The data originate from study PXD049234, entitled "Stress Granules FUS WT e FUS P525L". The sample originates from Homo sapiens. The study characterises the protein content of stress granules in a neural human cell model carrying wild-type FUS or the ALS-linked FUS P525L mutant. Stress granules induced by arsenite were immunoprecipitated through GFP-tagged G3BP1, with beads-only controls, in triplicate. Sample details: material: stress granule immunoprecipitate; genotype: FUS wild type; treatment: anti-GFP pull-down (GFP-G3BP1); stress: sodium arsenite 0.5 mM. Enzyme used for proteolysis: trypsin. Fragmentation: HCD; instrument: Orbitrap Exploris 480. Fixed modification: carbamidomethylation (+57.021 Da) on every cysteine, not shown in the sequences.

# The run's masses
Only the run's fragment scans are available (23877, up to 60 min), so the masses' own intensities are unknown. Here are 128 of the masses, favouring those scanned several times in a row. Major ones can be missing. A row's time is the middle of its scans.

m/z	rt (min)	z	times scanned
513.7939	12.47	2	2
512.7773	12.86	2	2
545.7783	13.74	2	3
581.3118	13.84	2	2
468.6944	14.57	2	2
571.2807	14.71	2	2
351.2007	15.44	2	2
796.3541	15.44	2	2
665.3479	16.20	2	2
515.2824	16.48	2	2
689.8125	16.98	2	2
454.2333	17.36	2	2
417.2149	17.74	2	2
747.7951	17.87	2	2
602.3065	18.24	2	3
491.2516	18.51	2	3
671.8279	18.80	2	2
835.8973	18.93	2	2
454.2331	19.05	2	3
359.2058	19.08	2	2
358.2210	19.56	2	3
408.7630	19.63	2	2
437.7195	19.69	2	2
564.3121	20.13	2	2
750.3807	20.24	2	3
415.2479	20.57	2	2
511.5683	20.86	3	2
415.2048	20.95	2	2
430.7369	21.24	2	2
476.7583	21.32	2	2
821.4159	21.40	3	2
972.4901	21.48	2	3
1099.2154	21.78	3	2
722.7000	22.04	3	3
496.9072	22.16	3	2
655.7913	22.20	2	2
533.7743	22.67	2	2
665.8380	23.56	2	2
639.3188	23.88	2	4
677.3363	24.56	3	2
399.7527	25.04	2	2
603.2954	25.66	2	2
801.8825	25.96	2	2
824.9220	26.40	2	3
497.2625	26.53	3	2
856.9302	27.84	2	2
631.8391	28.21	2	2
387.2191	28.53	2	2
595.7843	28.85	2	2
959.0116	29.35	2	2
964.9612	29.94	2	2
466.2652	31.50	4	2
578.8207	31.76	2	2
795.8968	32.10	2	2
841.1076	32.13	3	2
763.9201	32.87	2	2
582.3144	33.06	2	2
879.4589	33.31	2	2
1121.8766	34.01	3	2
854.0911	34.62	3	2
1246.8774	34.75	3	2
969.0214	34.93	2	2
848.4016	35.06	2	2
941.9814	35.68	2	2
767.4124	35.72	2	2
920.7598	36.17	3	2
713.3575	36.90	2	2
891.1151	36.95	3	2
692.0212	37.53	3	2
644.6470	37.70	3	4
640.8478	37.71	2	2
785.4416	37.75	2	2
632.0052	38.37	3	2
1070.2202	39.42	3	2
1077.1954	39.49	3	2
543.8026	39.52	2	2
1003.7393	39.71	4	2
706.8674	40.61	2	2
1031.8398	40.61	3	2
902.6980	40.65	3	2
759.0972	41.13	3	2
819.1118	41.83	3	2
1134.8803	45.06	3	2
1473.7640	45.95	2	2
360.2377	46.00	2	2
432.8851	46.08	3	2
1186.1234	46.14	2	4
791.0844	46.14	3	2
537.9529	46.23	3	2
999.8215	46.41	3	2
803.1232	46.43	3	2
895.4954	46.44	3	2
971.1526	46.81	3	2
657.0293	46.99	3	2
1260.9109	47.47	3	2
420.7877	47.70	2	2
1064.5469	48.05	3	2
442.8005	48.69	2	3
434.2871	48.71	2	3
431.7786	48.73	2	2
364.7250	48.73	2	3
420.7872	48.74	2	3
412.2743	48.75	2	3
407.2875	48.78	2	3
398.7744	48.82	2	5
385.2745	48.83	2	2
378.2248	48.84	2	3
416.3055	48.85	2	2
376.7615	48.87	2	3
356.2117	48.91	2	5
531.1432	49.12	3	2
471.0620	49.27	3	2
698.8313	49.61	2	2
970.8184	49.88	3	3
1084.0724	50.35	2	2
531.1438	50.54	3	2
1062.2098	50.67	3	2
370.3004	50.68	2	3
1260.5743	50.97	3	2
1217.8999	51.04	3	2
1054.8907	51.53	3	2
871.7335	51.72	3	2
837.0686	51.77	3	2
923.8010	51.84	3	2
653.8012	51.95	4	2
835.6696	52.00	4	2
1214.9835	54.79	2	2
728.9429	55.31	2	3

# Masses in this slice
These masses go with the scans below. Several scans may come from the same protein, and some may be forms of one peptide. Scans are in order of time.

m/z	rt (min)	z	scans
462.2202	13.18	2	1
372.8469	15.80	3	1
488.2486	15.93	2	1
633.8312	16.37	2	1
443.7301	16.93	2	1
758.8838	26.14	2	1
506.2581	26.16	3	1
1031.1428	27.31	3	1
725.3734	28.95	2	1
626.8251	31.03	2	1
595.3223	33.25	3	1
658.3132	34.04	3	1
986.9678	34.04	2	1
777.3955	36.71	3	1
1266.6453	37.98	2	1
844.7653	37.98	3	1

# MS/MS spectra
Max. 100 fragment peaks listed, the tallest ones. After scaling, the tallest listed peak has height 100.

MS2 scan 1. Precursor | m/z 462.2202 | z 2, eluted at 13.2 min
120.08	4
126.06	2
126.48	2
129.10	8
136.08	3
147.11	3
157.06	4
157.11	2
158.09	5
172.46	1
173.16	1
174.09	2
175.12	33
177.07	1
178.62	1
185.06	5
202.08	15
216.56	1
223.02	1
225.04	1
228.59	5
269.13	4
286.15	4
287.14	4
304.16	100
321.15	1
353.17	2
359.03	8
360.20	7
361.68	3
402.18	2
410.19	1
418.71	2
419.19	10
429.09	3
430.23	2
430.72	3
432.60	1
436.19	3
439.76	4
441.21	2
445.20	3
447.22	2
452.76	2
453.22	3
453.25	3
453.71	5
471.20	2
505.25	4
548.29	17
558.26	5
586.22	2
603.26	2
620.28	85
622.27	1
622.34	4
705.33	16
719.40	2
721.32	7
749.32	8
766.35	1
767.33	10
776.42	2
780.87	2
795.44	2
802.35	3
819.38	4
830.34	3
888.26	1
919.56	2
Assigned peaks: 175.12 -> y1, 304.16 -> y2, 419.19 -> y3, 361.68 -> y5++, 418.71 -> y6++, 202.08 -> b2, 505.25 -> b4, 620.28 -> b5, 749.32 -> b6, 157.11 -> y1-H2O, 158.09 -> y1-NH3, 286.15 -> y2-H2O, 287.14 -> y2-NH3, 558.26 -> y4-NH3, 705.33 -> y5-NH3, 353.17 -> y5-NH3++, 819.38 -> y6-NH3, 410.19 -> y6-NH3++, 185.06 -> b2-NH3, 603.26 -> b5-NH3, 174.09 -> a2, 321.15 -> a3, 721.32 -> a6, 453.22 -> precursor-H2O++, 453.71 -> precursor-NH3++, 120.08 -> imm F
Call: SNFRDER (probable, 95%)

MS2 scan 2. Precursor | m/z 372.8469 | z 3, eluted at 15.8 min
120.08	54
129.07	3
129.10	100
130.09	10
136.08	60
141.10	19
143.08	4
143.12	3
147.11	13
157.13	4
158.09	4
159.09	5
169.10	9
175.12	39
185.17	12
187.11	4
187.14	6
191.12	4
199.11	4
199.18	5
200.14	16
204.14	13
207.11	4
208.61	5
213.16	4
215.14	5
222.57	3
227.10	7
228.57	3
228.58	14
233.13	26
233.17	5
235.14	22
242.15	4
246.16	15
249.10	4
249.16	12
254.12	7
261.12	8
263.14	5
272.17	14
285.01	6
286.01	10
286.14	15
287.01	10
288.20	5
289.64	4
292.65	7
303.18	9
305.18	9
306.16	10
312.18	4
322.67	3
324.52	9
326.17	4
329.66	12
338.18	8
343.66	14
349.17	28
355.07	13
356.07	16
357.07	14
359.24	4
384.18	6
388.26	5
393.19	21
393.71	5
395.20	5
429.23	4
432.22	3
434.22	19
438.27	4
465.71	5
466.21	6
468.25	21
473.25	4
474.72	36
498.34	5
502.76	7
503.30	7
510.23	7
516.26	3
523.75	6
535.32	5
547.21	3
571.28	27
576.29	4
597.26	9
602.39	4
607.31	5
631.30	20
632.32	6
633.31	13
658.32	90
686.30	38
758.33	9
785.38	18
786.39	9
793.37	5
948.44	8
Assigned peaks: 175.12 -> y1, 306.16 -> y2, 434.22 -> y3, 571.28 -> y4, 286.14 -> y4++, 686.30 -> y5, 343.66 -> y5++, 785.38 -> y6, 393.19 -> y6++, 948.44 -> y7, 474.72 -> y7++, 349.17 -> y8+++, 169.10 -> b2, 158.09 -> y1-NH3, 384.18 -> y6-H2O++, 465.71 -> y7-H2O++, 793.37 -> b7-H2O, 141.10 -> a2, 136.08 -> imm Y
Call: APYVDHQMR (confident, 99%)

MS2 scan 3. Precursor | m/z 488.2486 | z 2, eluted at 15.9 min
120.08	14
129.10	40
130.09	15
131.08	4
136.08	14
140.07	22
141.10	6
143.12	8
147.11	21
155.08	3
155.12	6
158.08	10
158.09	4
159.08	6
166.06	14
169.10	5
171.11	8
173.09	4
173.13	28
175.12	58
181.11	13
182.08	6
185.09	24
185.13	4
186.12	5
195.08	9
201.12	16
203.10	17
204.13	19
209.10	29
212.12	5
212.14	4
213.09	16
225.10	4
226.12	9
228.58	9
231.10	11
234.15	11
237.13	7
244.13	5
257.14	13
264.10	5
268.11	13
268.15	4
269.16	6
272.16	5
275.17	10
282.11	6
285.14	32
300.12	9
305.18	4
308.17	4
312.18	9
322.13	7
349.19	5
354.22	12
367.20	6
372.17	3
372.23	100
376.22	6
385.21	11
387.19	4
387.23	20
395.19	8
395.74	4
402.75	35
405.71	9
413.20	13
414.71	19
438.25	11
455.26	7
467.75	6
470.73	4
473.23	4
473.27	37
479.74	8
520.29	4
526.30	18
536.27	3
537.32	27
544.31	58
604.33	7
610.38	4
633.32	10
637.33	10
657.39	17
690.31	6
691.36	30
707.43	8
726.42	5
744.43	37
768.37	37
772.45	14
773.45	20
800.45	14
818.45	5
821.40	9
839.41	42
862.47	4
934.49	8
Assigned peaks: 147.11 -> y1, 234.15 -> y2, 305.18 -> y3, 376.22 -> y4, 604.33 -> y6, 691.36 -> y7, 414.71 -> y8++, 285.14 -> b2, 372.17 -> b3, 129.10 -> y1-H2O, 130.09 -> y1-NH3, 473.23 -> y5-H2O, 405.71 -> y8-H2O++, 257.14 -> a2, 479.74 -> precursor-NH3++, 120.08 -> imm F
Call: FHSLDAASK (probable, 90%)

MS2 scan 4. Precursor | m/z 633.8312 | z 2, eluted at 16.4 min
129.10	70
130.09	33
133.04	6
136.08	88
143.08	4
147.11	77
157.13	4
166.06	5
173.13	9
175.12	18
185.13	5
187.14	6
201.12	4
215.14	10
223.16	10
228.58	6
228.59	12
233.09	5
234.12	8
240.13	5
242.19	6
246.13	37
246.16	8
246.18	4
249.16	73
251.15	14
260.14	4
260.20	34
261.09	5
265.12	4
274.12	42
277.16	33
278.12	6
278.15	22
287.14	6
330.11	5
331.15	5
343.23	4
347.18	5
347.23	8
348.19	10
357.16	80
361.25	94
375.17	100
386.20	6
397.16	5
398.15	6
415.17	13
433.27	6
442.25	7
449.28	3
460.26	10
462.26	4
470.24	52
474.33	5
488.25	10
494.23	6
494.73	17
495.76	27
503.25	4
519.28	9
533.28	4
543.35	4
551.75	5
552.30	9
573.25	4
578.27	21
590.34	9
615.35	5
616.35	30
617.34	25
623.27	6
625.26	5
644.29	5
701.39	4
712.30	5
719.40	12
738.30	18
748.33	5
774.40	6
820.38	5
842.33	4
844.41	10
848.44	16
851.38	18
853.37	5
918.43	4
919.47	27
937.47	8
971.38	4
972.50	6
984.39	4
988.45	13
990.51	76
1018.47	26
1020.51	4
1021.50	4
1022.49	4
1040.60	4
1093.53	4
Assigned peaks: 147.11 -> y1, 246.18 -> y2, 347.23 -> y3, 462.26 -> y4, 719.40 -> y6, 848.44 -> y7, 919.47 -> y8, 990.51 -> y9, 495.76 -> y9++, 552.30 -> y10++, 277.16 -> b2, 348.19 -> b3, 129.10 -> y1-H2O, 130.09 -> y1-NH3, 701.39 -> y6-H2O, 972.50 -> y9-H2O, 249.16 -> a2, 136.08 -> imm Y
Call: YLAAEEKDTVK (confident, 99%)

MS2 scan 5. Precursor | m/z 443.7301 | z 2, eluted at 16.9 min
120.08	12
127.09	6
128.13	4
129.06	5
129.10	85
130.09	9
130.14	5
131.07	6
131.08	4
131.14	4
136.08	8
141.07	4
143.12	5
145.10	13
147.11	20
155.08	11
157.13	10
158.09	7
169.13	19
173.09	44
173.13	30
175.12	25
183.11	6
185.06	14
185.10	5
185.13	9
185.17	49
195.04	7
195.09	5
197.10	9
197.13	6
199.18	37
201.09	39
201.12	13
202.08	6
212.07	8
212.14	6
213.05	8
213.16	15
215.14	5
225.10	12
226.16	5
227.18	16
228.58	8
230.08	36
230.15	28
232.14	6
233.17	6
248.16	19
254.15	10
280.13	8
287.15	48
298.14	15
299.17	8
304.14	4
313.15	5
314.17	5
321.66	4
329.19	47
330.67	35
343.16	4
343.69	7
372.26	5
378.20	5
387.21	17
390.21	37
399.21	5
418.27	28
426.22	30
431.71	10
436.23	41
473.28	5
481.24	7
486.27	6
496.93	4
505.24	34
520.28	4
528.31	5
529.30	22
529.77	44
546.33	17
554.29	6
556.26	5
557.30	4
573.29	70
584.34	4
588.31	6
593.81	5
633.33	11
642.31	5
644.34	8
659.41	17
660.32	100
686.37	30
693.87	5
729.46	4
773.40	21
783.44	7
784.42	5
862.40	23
Assigned peaks: 175.12 -> y1, 232.14 -> y2, 426.22 -> y4, 573.29 -> y5, 287.15 -> y5++, 686.37 -> y6, 343.69 -> y6++, 201.09 -> b2, 314.17 -> b3, 158.09 -> y1-NH3, 556.26 -> y5-NH3, 399.21 -> y7-H2O++, 173.09 -> a2, 120.08 -> imm F
Call: AELFGHGR (confident, 99%)

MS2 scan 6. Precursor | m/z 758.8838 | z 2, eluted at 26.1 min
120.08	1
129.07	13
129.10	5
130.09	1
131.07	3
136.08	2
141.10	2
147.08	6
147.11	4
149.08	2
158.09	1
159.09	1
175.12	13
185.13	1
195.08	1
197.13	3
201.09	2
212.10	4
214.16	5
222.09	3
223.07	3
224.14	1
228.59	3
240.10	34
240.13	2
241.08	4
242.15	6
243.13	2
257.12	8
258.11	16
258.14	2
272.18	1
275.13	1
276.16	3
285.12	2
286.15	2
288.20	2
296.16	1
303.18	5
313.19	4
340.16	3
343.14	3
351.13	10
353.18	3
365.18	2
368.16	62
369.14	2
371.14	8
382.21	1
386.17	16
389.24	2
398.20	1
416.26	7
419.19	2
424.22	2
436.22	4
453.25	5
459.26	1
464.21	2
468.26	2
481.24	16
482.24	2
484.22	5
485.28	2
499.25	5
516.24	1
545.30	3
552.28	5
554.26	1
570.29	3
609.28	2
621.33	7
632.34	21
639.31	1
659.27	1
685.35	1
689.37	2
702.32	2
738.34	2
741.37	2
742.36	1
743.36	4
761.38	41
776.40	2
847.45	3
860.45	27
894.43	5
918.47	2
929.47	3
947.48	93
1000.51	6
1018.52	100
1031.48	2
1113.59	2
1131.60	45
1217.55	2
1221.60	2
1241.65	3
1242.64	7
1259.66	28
Assigned peaks: 175.12 -> y1, 303.18 -> y2, 416.26 -> y3, 545.30 -> y4, 632.34 -> y5, 761.38 -> y6, 860.45 -> y7, 947.48 -> y8, 1018.52 -> y9, 1131.60 -> y10, 1259.66 -> y11, 258.11 -> b2, 386.17 -> b3, 499.25 -> b4, 570.29 -> b5, 158.09 -> y1-NH3, 286.15 -> y2-NH3, 743.36 -> y6-H2O, 929.47 -> y8-H2O, 1000.51 -> y9-H2O, 1113.59 -> y10-H2O, 1241.65 -> y11-H2O, 1242.64 -> y11-NH3, 621.33 -> y11-H2O++, 685.35 -> y12-H2O++, 240.10 -> b2-H2O, 241.08 -> b2-NH3, 368.16 -> b3-H2O, 369.14 -> b3-NH3, 481.24 -> b4-H2O, 552.28 -> b5-H2O, 639.31 -> b6-H2O, 185.13 -> LA internal, 214.16 -> QL-CO internal, 240.13 -> ASV-H2O internal, 242.15 -> QL internal, 243.13 -> EL internal, 257.12 -> QQ internal, 258.14 -> ASV internal, 313.19 -> QLA internal
Call: EQQLASVESELQR (confident, 99%)

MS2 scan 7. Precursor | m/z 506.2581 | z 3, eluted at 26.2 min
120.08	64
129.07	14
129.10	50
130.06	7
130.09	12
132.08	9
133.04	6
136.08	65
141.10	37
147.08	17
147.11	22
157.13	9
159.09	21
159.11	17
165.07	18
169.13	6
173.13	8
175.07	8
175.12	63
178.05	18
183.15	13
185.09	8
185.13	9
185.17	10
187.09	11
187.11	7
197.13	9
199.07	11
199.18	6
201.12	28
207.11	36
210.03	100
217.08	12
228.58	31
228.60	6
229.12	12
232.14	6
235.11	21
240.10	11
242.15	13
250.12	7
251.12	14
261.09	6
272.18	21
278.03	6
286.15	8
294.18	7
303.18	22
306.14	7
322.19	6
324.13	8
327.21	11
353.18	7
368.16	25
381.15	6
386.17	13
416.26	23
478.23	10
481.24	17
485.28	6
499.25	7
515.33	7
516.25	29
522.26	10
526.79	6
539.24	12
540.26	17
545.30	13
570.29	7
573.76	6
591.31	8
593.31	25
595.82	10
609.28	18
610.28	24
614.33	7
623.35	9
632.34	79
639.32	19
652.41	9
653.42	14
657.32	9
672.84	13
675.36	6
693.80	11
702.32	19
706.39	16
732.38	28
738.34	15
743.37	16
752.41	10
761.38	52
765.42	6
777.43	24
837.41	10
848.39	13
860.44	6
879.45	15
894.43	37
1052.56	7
Same neutral mass as scan 6, at another charge and at about the same time. The peaks in common include scan 6's b5, y1, y2, y3, y4, y5, y6 and y7.
Assigned peaks: 175.12 -> y1, 303.18 -> y2, 416.26 -> y3, 545.30 -> y4, 632.34 -> y5, 761.38 -> y6, 860.44 -> y7, 386.17 -> b3, 499.25 -> b4, 570.29 -> b5, 657.32 -> b6, 286.15 -> y2-NH3, 614.33 -> y5-H2O, 743.37 -> y6-H2O, 240.10 -> b2-H2O, 368.16 -> b3-H2O, 481.24 -> b4-H2O
Call: EQQLASVESELQR (confident, 99%)

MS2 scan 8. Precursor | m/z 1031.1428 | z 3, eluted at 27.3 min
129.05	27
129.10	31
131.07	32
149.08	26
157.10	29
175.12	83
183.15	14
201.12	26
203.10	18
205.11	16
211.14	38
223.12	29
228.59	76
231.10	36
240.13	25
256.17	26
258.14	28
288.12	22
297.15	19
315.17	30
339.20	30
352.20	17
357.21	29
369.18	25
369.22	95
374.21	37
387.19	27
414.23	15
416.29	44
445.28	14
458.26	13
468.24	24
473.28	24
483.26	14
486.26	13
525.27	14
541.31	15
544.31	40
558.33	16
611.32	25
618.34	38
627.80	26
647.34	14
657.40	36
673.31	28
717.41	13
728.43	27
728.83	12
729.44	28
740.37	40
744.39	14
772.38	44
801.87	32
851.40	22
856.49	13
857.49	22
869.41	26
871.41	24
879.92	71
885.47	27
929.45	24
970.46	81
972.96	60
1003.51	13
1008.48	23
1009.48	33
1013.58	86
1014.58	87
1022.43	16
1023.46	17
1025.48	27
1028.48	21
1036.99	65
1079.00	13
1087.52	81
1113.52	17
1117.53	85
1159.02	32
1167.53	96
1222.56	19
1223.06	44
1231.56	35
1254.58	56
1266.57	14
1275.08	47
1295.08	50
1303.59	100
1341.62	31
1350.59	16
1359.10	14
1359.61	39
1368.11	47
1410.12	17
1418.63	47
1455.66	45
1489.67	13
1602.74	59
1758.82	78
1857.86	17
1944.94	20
Assigned peaks: 175.12 -> y1, 369.22 -> y3, 483.26 -> y4, 611.32 -> y5, 740.37 -> y6, 869.41 -> y7, 970.46 -> y8, 1117.53 -> y9, 1254.58 -> y10, 627.80 -> y10++, 1341.62 -> y11, 1455.66 -> y12, 1602.74 -> y13, 801.87 -> y13++, 851.40 -> y14++, 1758.82 -> y15, 879.92 -> y15++, 929.45 -> y16++, 1944.94 -> y17, 972.96 -> y17++, 1008.48 -> y18++, 1036.99 -> y19++, 1087.52 -> y20++, 1167.53 -> y21++, 1231.56 -> y22++, 1275.08 -> y23++, 1303.59 -> y24++, 1368.11 -> y25++, 1418.63 -> y26++, 157.10 -> b2, 256.17 -> b3, 357.21 -> b4, 486.26 -> b5, 352.20 -> y3-NH3, 1028.48 -> y19-NH3++, 1079.00 -> y20-NH3++, 1159.02 -> y21-NH3++, 1222.56 -> y22-H2O++, 1223.06 -> y22-NH3++, 1266.57 -> y23-NH3++, 1295.08 -> y24-NH3++, 1359.10 -> y25-H2O++, 1359.61 -> y25-NH3++, 1410.12 -> y26-NH3++, 339.20 -> b4-H2O, 468.24 -> b5-H2O, 525.27 -> b6-H2O, 129.10 -> a2, 458.26 -> a5, 1025.48 -> precursor-NH3+++, 201.12 -> VT internal, 203.10 -> TE-CO internal, 231.10 -> TE internal, 240.13 -> GVT-H2O internal, 258.14 -> GVT internal, 288.12 -> TEG internal, 315.17 -> GASV internal, 387.19 -> GVTE internal
Call: VGVTEGSQCTGASVGVFNSHFTEEQNPPR (confident, 99%)

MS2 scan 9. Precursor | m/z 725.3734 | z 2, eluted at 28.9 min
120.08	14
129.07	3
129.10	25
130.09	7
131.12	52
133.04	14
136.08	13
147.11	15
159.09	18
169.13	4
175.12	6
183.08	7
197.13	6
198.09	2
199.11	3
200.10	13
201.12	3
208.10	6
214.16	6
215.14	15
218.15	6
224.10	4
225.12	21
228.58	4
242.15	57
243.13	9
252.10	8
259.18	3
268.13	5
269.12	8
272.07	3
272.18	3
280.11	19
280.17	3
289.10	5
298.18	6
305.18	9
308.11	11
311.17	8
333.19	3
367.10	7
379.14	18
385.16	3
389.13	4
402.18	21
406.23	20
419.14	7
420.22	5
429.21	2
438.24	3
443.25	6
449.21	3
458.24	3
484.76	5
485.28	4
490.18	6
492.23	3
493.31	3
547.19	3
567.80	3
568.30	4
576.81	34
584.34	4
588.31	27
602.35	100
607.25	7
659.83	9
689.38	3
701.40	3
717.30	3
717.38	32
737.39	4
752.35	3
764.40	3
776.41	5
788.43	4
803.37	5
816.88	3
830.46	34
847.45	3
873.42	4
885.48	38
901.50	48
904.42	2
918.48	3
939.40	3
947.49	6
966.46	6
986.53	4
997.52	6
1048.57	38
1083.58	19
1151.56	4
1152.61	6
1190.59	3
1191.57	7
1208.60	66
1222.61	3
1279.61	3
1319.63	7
Assigned peaks: 147.11 -> y1, 218.15 -> y2, 305.18 -> y3, 406.23 -> y4, 602.35 -> y6, 717.38 -> y7, 830.46 -> y8, 901.50 -> y9, 1048.57 -> y10, 1208.60 -> y11, 242.15 -> b2, 402.18 -> b3, 129.10 -> y1-H2O, 130.09 -> y1-NH3, 201.12 -> y2-NH3, 584.34 -> y6-H2O, 1190.59 -> y11-H2O, 1191.57 -> y11-NH3, 1319.63 -> y12-NH3, 659.83 -> y12-H2O++, 225.12 -> b2-NH3, 385.16 -> b3-NH3, 214.16 -> a2, 169.13 -> PV-CO internal, 197.13 -> PV internal, 280.11 -> CF-CO internal, 280.17 -> PVT-H2O internal, 289.10 -> QC internal, 298.18 -> PVT internal, 308.11 -> CF internal, 379.14 -> CFA internal, 492.23 -> CFAL internal, 120.08 -> imm F, 133.04 -> imm C(cam)
Call: LQCFALDPVTSAK (confident, 99%)

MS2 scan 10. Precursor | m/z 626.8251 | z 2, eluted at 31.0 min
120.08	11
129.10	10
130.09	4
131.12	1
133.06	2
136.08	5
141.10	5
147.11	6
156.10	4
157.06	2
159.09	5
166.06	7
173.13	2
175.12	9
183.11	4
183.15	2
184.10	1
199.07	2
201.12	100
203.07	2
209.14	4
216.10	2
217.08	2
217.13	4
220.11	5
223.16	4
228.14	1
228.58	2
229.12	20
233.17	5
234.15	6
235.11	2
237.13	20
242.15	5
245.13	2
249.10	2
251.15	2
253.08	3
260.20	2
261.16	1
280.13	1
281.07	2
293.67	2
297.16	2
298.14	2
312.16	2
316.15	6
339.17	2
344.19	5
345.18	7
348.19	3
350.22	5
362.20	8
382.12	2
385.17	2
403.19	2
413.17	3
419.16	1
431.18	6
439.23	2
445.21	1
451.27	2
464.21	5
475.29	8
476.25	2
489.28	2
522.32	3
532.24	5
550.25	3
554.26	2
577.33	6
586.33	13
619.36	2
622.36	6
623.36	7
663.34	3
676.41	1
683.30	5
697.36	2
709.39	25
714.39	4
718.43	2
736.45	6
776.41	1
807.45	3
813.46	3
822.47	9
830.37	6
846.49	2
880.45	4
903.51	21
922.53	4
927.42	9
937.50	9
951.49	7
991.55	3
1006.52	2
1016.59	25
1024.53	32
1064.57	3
Assigned peaks: 147.11 -> y1, 234.15 -> y2, 362.20 -> y3, 475.29 -> y4, 622.36 -> y5, 709.39 -> y6, 822.47 -> y7, 937.50 -> y8, 1024.53 -> y9, 229.12 -> b2, 316.15 -> b3, 431.18 -> b4, 129.10 -> y1-H2O, 130.09 -> y1-NH3, 344.19 -> y3-H2O, 345.18 -> y3-NH3, 1006.52 -> y9-H2O, 298.14 -> b3-H2O, 413.17 -> b4-H2O, 201.12 -> a2, 403.19 -> a4, 203.07 -> SD internal, 216.10 -> QS internal, 233.17 -> FI-CO internal, 235.11 -> SF internal, 242.15 -> IQ internal, 261.16 -> FI internal, 348.19 -> ISF internal, 476.25 -> SFIQ internal, 120.08 -> imm F
Call: DISDISFIQSK (confident, 99%)
Another precursor seems to contribute: VHIGQVIMSIR (2+, m/z 626.86): 175.12 -> y1, 237.13 -> b2, 350.22 -> b3, 619.36 -> y5, 718.43 -> y6, 846.49 -> y7, 903.51 -> y8, 1016.59 -> y9

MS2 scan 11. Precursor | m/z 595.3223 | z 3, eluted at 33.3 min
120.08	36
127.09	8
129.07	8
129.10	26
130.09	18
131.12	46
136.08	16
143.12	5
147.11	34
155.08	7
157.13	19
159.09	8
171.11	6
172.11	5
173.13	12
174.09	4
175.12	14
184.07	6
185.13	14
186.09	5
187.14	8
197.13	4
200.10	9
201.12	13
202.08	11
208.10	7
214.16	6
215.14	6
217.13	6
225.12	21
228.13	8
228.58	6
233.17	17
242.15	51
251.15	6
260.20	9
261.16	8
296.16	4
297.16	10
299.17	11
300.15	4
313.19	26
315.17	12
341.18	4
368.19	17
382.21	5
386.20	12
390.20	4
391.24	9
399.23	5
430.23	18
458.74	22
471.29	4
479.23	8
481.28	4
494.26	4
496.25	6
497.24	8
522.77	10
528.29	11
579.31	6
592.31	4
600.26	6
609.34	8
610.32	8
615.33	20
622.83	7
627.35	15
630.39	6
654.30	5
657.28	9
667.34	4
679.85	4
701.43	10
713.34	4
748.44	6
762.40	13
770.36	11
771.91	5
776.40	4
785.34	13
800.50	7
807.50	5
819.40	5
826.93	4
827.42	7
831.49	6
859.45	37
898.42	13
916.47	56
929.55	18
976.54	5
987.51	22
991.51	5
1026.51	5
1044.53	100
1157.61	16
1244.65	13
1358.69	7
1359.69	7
Assigned peaks: 147.11 -> y1, 260.20 -> y2, 391.24 -> y3, 528.29 -> y4, 615.33 -> y5, 762.40 -> y6, 859.45 -> y7, 430.23 -> y7++, 916.47 -> y8, 458.74 -> y8++, 987.51 -> y9, 494.26 -> y9++, 1044.53 -> y10, 522.77 -> y10++, 1157.61 -> y11, 579.31 -> y11++, 1244.65 -> y12, 622.83 -> y12++, 1358.69 -> y13, 679.85 -> y13++, 771.91 -> y15++, 242.15 -> b2, 313.19 -> b3, 627.35 -> b6, 129.10 -> y1-H2O, 130.09 -> y1-NH3, 1026.51 -> y10-H2O, 826.93 -> y16-H2O++, 827.42 -> y16-NH3++, 225.12 -> b2-NH3, 296.16 -> b3-NH3, 609.34 -> b6-H2O, 610.32 -> b6-NH3, 214.16 -> a2, 127.09 -> GP-CO internal, 129.07 -> GA internal, 143.12 -> LG-CO internal, 155.08 -> GP internal, 157.13 -> AL-CO internal, 171.11 -> LG internal, 172.11 -> QA-CO internal, 173.13 -> SL-CO internal, 174.09 -> NS-CO internal, 184.07 -> NS-H2O internal, 185.13 -> AL internal, 186.09 -> GAG internal, 200.10 -> QA internal, 201.12 -> SL internal, 202.08 -> NS internal, 228.13 -> LN internal, 297.16 -> LNS-H2O internal, 299.17 -> ALN internal, 315.17 -> LNS internal, 386.20 -> ALNS internal, 600.26 -> PFSHM internal, 713.34 -> PFSHMI internal, 120.08 -> imm F, 1359.69 -> y13 isotope
Call: IQALNSLGAGPFSHMIK (confident, 99%)

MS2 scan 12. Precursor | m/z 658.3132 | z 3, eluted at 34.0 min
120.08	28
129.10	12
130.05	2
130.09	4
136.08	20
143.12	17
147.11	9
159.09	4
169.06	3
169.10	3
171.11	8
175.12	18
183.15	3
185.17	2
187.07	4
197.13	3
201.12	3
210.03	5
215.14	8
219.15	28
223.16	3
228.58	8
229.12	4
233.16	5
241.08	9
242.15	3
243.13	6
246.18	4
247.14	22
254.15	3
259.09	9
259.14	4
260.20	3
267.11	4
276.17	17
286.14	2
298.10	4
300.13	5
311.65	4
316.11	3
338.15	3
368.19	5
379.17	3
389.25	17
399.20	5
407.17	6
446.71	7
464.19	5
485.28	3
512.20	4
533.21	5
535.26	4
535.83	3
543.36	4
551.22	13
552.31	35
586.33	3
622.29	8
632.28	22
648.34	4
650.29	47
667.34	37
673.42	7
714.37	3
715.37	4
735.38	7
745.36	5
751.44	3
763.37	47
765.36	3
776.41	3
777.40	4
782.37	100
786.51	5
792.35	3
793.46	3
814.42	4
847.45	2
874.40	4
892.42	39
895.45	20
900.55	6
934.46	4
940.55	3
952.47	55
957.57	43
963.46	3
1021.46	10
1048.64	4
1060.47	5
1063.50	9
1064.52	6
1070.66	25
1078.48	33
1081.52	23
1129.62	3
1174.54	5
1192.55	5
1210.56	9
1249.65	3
Assigned peaks: 175.12 -> y1, 276.17 -> y2, 389.25 -> y3, 552.31 -> y4, 667.34 -> y5, 782.37 -> y6, 895.45 -> y7, 952.47 -> y8, 1081.52 -> y9, 1210.56 -> y10, 407.17 -> b4, 464.19 -> b5, 551.22 -> b6, 650.29 -> b7, 763.37 -> b8, 892.42 -> b9, 446.71 -> b9++, 1021.46 -> b10, 1078.48 -> b11, 259.14 -> y2-NH3, 934.46 -> y8-H2O, 1063.50 -> y9-H2O, 1192.55 -> y10-H2O, 533.21 -> b6-H2O, 267.11 -> b6-H2O++, 632.28 -> b7-H2O, 745.36 -> b8-H2O, 874.40 -> b9-H2O, 1060.47 -> b11-H2O, 379.17 -> a4, 622.29 -> a7, 735.38 -> a8, 143.12 -> GL-CO internal, 169.06 -> EG-H2O internal, 171.11 -> GL internal, 187.07 -> EG internal, 197.13 -> LT-H2O internal, 201.12 -> LD-CO internal, 215.14 -> LT internal, 229.12 -> LD internal, 241.08 -> EE-H2O internal, 243.13 -> LE internal, 259.09 -> EE internal, 286.14 -> GLD internal, 298.10 -> EEG-H2O internal, 316.11 -> EEG internal, 136.08 -> imm Y
Call: DGPHGSVLEEGLDDYLTR (confident, 99%)
Another precursor seems to contribute: VFIGNLNTLVVK (2+, m/z 658.90): 147.11 -> y1, 246.18 -> y2, 247.14 -> b2, 673.42 -> y6, 786.51 -> y7, 900.55 -> y8, 957.57 -> y9, 1070.66 -> y10

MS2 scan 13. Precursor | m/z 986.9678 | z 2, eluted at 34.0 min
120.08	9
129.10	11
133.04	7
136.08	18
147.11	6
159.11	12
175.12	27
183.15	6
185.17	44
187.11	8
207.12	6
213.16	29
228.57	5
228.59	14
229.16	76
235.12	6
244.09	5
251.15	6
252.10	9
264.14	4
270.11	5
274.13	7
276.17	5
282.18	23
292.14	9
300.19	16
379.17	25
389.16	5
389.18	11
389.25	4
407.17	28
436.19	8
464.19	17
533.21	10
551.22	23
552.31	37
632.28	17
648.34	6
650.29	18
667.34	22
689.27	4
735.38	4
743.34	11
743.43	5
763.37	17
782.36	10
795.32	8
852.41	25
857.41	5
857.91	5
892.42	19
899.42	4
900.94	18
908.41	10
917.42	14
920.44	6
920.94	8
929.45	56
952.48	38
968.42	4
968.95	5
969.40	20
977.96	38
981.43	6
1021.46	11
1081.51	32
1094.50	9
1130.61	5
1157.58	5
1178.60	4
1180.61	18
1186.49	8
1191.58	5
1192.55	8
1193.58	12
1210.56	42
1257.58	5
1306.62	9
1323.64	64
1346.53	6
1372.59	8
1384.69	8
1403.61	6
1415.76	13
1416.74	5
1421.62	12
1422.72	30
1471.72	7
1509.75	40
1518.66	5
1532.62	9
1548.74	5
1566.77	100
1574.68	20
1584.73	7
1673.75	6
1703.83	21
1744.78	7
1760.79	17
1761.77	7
The same neutral mass as scan 12, at another charge and at about the same time. Recurring here: scan 12's y2, y3, y4, y5, y6, y8, y9 and y10.
Assigned peaks: 175.12 -> y1, 276.17 -> y2, 389.25 -> y3, 552.31 -> y4, 667.34 -> y5, 782.36 -> y6, 952.48 -> y8, 1081.51 -> y9, 1210.56 -> y10, 1323.64 -> y11, 1422.72 -> y12, 1509.75 -> y13, 1566.77 -> y14, 1703.83 -> y15, 852.41 -> y15++, 900.94 -> y16++, 929.45 -> y17++, 270.11 -> b3, 407.17 -> b4, 464.19 -> b5, 551.22 -> b6, 650.29 -> b7, 763.37 -> b8, 892.42 -> b9, 1021.46 -> b10, 1191.58 -> b12, 1421.62 -> b14, 1192.55 -> y10-H2O, 1548.74 -> y14-H2O, 920.44 -> y17-H2O++, 920.94 -> y17-NH3++, 252.10 -> b3-H2O, 389.16 -> b4-H2O, 533.21 -> b6-H2O, 632.28 -> b7-H2O, 1403.61 -> b14-H2O, 379.17 -> a4, 436.19 -> a5, 735.38 -> a8, 977.96 -> precursor-H2O++, 159.11 -> SV-CO internal, 185.17 -> VL-CO internal, 187.11 -> SV internal, 207.12 -> PH-CO internal, 213.16 -> VL internal, 235.12 -> PH internal, 282.18 -> SVL-H2O internal, 292.14 -> GPH internal, 300.19 -> SVL internal, 136.08 -> imm Y
Call: DGPHGSVLEEGLDDYLTR (confident, 99%)

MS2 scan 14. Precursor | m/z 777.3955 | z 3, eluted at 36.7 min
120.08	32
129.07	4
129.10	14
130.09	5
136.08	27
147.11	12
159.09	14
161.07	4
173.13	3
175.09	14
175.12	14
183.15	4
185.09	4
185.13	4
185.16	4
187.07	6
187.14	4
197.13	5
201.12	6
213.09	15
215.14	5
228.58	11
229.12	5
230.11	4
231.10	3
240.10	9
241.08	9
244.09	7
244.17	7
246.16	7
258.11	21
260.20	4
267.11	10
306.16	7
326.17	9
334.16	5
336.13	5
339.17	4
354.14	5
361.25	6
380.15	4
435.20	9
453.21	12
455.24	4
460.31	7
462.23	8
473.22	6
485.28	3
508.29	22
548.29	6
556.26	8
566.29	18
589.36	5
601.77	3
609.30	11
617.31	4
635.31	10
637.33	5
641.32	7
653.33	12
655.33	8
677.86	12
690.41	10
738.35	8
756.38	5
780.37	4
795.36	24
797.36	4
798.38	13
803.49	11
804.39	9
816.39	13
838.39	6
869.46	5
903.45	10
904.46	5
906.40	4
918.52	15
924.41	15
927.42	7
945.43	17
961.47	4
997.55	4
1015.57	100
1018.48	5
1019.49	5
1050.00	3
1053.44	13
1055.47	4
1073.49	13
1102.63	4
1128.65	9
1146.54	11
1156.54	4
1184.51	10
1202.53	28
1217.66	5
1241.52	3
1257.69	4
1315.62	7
Assigned peaks: 147.11 -> y1, 260.20 -> y2, 361.25 -> y3, 460.31 -> y4, 589.36 -> y5, 690.41 -> y6, 803.49 -> y7, 918.52 -> y8, 1015.57 -> y9, 508.29 -> y9++, 1128.65 -> y10, 1257.69 -> y11, 267.11 -> b2, 354.14 -> b3, 453.21 -> b4, 566.29 -> b5, 653.33 -> b6, 816.39 -> b7, 945.43 -> b8, 473.22 -> b8++, 1073.49 -> b9, 1202.53 -> b10, 601.77 -> b10++, 1315.62 -> b11, 129.10 -> y1-H2O, 130.09 -> y1-NH3, 997.55 -> y9-H2O, 336.13 -> b3-H2O, 435.20 -> b4-H2O, 548.29 -> b5-H2O, 635.31 -> b6-H2O, 798.38 -> b7-H2O, 927.42 -> b8-H2O, 1055.47 -> b9-H2O, 1184.51 -> b10-H2O, 173.13 -> IS-CO internal, 185.09 -> PD-CO internal, 187.14 -> LT-CO internal, 197.13 -> LT-H2O internal, 201.12 -> IS internal, 213.09 -> PD internal, 215.14 -> LT internal, 229.12 -> DL internal, 230.11 -> EQ-CO internal, 231.10 -> TE internal, 240.10 -> EQ-H2O internal, 258.11 -> EQ internal, 326.17 -> LPD internal, 380.15 -> SYE internal, 556.26 -> PDLTE internal, 655.33 -> PDLTEV internal, 136.08 -> imm Y
Call: EHSVISYEQELPDLTEVTLK (confident, 99%)

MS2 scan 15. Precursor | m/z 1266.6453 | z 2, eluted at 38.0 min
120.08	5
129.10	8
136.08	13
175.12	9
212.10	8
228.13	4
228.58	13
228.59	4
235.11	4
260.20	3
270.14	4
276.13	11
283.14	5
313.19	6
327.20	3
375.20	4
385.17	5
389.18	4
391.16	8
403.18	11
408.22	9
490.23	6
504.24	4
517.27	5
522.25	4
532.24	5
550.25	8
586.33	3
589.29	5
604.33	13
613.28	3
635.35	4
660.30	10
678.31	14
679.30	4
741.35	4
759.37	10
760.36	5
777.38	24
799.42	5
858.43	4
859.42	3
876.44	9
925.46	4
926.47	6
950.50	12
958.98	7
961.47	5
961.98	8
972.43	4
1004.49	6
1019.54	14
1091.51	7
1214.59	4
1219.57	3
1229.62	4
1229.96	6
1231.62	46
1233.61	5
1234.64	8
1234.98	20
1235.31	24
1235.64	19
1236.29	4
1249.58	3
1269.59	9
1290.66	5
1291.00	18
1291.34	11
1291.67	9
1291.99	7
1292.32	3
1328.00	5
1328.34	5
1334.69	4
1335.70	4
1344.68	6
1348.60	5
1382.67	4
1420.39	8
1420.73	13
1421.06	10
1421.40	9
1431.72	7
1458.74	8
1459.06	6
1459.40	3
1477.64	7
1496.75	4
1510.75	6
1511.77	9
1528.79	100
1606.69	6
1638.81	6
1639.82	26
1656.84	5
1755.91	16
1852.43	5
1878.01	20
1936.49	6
Assigned peaks: 260.20 -> y2, 604.33 -> y5, 1019.54 -> y9, 1231.62 -> y11, 1528.79 -> y14, 1656.84 -> y15, 1755.91 -> y16, 403.18 -> b4, 550.25 -> b5, 678.31 -> b6, 777.38 -> b7, 876.44 -> b8, 129.10 -> y1-H2O, 1214.59 -> y11-NH3, 1511.77 -> y14-NH3, 1639.82 -> y15-NH3, 270.14 -> b3-H2O, 385.17 -> b4-H2O, 532.24 -> b5-H2O, 660.30 -> b6-H2O, 759.37 -> b7-H2O, 760.36 -> b7-NH3, 858.43 -> b8-H2O, 859.42 -> b8-NH3, 522.25 -> a5, 228.13 -> QV internal, 276.13 -> FQ internal, 327.20 -> QVV internal, 375.20 -> FQV internal, 391.16 -> DFQ internal, 490.23 -> DFQV internal, 504.24 -> LDFQ internal, 120.08 -> imm F
Call: SSLDFQVVQPSLPDSNTITQDLK (confident, 99%)
Another precursor seems to contribute: IAQLEEELEEEQSNMELLNDR (2+, m/z 1266.59): 175.12 -> y1, 313.19 -> b3, 517.27 -> y4, 1004.49 -> y8, 1091.51 -> y9

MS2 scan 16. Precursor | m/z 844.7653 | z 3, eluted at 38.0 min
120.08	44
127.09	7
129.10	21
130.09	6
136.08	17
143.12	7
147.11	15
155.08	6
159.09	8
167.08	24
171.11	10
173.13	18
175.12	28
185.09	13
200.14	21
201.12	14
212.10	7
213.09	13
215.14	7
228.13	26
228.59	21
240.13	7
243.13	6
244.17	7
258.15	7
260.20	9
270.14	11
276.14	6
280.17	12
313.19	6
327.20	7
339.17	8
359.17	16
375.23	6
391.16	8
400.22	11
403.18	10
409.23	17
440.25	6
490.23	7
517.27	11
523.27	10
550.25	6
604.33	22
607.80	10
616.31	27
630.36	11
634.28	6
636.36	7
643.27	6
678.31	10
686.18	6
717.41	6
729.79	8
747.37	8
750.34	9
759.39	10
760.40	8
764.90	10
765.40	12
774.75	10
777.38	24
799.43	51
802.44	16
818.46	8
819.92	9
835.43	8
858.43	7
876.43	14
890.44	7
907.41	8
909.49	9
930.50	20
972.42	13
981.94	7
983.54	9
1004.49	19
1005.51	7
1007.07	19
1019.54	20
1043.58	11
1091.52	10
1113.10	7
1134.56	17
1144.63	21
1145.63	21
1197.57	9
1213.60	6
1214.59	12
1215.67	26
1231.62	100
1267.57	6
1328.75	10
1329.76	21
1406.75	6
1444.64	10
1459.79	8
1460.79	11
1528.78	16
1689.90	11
Same neutral mass as scan 15, at another charge and at about the same time. The peaks in common include that scan's b5, b6, b7, y2, y5, y9, y11 and y14.
Assigned peaks: 147.11 -> y1, 260.20 -> y2, 604.33 -> y5, 717.41 -> y6, 818.46 -> y7, 1019.54 -> y9, 1134.56 -> y10, 1231.62 -> y11, 616.31 -> y11++, 1528.78 -> y14, 764.90 -> y14++, 403.18 -> b4, 550.25 -> b5, 678.31 -> b6, 777.38 -> b7, 129.10 -> y1-H2O, 130.09 -> y1-NH3, 1213.60 -> y11-H2O, 1214.59 -> y11-NH3, 607.80 -> y11-NH3++, 819.92 -> y15-H2O++, 270.14 -> b3-H2O, 858.43 -> b8-H2O, 327.20 -> QVV internal, 391.16 -> DFQ internal, 490.23 -> DFQV internal, 120.08 -> imm F, 765.40 -> y14++ isotope
Call: SSLDFQVVQPSLPDSNTITQDLK (confident, 99%)
Another precursor seems to contribute: NLMLATLQQEGLLSR (2+, m/z 843.96): 175.12 -> y1, 228.13 -> b2, 359.17 -> b3, 802.44 -> y7, 930.50 -> y8, 1043.58 -> y9, 1144.63 -> y10, 1215.67 -> y11, 1328.75 -> y12, 1459.79 -> y13

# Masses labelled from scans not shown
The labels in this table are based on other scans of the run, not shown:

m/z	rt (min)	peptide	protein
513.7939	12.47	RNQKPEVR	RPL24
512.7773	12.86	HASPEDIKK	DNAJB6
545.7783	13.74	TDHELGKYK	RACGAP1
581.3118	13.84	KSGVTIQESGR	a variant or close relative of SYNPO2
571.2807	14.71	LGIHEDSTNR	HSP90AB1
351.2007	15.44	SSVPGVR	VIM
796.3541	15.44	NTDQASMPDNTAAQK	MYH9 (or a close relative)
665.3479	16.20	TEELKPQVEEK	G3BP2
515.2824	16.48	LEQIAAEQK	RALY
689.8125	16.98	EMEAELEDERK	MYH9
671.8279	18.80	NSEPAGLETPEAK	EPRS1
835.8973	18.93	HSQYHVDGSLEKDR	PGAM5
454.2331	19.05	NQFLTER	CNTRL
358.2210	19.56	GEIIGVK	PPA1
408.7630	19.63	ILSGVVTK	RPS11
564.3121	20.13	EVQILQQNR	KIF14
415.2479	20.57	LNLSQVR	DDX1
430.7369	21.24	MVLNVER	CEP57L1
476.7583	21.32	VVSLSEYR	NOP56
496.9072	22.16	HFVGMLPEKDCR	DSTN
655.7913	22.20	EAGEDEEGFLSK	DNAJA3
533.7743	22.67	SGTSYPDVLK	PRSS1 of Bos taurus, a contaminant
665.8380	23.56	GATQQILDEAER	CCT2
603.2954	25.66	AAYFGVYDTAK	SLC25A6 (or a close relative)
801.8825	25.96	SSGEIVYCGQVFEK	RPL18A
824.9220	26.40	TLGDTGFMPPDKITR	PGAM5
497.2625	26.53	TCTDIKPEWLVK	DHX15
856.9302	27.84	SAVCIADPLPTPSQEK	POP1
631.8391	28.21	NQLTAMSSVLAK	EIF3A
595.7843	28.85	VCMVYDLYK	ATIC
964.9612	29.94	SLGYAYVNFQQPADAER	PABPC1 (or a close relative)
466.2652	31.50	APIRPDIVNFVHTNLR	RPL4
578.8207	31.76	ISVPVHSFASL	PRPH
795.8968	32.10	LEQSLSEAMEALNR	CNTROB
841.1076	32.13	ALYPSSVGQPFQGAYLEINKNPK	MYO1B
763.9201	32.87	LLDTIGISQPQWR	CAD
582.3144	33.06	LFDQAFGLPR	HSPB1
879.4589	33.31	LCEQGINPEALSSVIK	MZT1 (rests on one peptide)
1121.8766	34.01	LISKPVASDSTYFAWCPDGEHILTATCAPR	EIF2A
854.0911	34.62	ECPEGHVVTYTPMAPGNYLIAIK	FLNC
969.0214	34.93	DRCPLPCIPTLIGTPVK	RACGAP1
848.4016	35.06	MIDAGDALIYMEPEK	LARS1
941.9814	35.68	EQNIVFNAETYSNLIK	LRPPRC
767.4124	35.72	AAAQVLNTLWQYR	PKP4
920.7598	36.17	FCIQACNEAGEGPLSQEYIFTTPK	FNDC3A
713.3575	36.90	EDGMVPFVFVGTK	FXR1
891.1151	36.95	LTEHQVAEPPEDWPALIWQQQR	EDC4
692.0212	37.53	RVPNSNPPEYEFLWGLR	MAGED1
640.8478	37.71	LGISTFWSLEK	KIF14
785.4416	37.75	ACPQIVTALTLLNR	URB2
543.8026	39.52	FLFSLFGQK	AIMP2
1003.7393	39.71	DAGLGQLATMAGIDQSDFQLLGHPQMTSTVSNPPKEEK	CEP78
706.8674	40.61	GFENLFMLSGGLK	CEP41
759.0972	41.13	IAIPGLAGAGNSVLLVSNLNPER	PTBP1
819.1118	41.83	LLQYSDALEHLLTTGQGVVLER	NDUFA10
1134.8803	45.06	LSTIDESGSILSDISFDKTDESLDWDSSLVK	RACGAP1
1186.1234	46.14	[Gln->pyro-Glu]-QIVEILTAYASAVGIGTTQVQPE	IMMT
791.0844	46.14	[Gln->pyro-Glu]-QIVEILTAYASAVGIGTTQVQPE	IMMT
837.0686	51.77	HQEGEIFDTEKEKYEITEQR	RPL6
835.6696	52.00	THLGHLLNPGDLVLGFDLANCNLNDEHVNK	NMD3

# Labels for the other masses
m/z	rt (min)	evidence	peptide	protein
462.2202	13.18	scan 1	SNFRDER	FNDC3A
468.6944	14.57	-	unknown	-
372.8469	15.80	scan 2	APYVDHQMR	ALMS1
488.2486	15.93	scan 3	FHSLDAASK	ALMS1
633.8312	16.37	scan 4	YLAAEEKDTVK	CEP120
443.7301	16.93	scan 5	AELFGHGR	ALMS1
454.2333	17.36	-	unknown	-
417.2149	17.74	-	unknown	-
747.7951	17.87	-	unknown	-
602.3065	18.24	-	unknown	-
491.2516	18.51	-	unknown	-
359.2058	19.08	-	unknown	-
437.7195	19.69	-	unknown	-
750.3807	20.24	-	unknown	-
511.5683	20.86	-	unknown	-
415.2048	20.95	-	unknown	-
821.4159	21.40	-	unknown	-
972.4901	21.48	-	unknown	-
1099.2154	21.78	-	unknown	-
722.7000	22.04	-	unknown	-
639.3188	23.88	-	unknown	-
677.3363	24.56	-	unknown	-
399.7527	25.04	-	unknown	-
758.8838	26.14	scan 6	EQQLASVESELQR	CEP120
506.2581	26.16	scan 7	EQQLASVESELQR	CEP120
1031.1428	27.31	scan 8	VGVTEGSQCTGASVGVFNSHFTEEQNPPR	ALMS1
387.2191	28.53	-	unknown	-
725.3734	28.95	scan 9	LQCFALDPVTSAK	CEP120
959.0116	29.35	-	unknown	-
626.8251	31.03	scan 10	DISDISFIQSK	ALMS1
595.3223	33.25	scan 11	IQALNSLGAGPFSHMIK	FNDC3A
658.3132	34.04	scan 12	DGPHGSVLEEGLDDYLTR	CEP120
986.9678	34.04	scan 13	DGPHGSVLEEGLDDYLTR	CEP120
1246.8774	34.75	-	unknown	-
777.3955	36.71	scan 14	EHSVISYEQELPDLTEVTLK	ALMS1
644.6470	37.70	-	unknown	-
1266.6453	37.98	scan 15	SSLDFQVVQPSLPDSNTITQDLK	ALMS1
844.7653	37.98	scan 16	SSLDFQVVQPSLPDSNTITQDLK	ALMS1
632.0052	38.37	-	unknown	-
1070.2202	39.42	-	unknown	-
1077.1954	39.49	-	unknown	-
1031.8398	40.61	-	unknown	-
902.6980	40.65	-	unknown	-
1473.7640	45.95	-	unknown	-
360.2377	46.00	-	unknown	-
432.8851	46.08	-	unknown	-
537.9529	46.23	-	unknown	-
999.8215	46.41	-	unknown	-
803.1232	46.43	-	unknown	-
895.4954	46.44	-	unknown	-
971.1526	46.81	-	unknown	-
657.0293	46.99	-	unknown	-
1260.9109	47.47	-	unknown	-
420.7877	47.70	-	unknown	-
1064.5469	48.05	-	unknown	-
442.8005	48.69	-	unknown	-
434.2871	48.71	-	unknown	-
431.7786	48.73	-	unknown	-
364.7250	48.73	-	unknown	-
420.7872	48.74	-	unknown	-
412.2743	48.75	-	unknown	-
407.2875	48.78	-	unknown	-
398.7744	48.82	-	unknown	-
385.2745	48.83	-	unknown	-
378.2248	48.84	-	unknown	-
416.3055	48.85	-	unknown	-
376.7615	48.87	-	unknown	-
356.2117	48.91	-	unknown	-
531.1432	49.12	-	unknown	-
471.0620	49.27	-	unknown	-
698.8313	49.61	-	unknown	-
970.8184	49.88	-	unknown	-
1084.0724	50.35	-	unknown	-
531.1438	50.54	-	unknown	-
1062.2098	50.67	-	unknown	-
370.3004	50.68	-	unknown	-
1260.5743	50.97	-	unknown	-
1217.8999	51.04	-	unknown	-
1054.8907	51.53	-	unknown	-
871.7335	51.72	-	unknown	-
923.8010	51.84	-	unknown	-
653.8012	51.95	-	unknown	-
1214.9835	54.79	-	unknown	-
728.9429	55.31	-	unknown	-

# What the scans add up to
- Scans 1 and 11: 2 peptides of Fibronectin type-III domain-containing protein 3A (FNDC3A, Q9Y2H6). These scans cover residues 172-178 and 928-944 of its 1198 residues.
- Scans 2, 3, 5, 8, 10, 14, 15 and 16: 7 peptides of Centrosome-associated protein ALMS1 (ALMS1, Q8TCU4). These scans cover residues 1855-1874, 2288-2298, 2545-2552, 2734-2762, 2935-2943, 3068-3076 and 3121-3143 of its 4168 residues.
- Scans 4, 6, 7, 9, 12 and 13: 4 peptides of Centrosomal protein of 120 kDa (CEP120, Q8N960). These scans cover residues 77-89, 723-735, 884-894 and 930-947 of its 986 residues.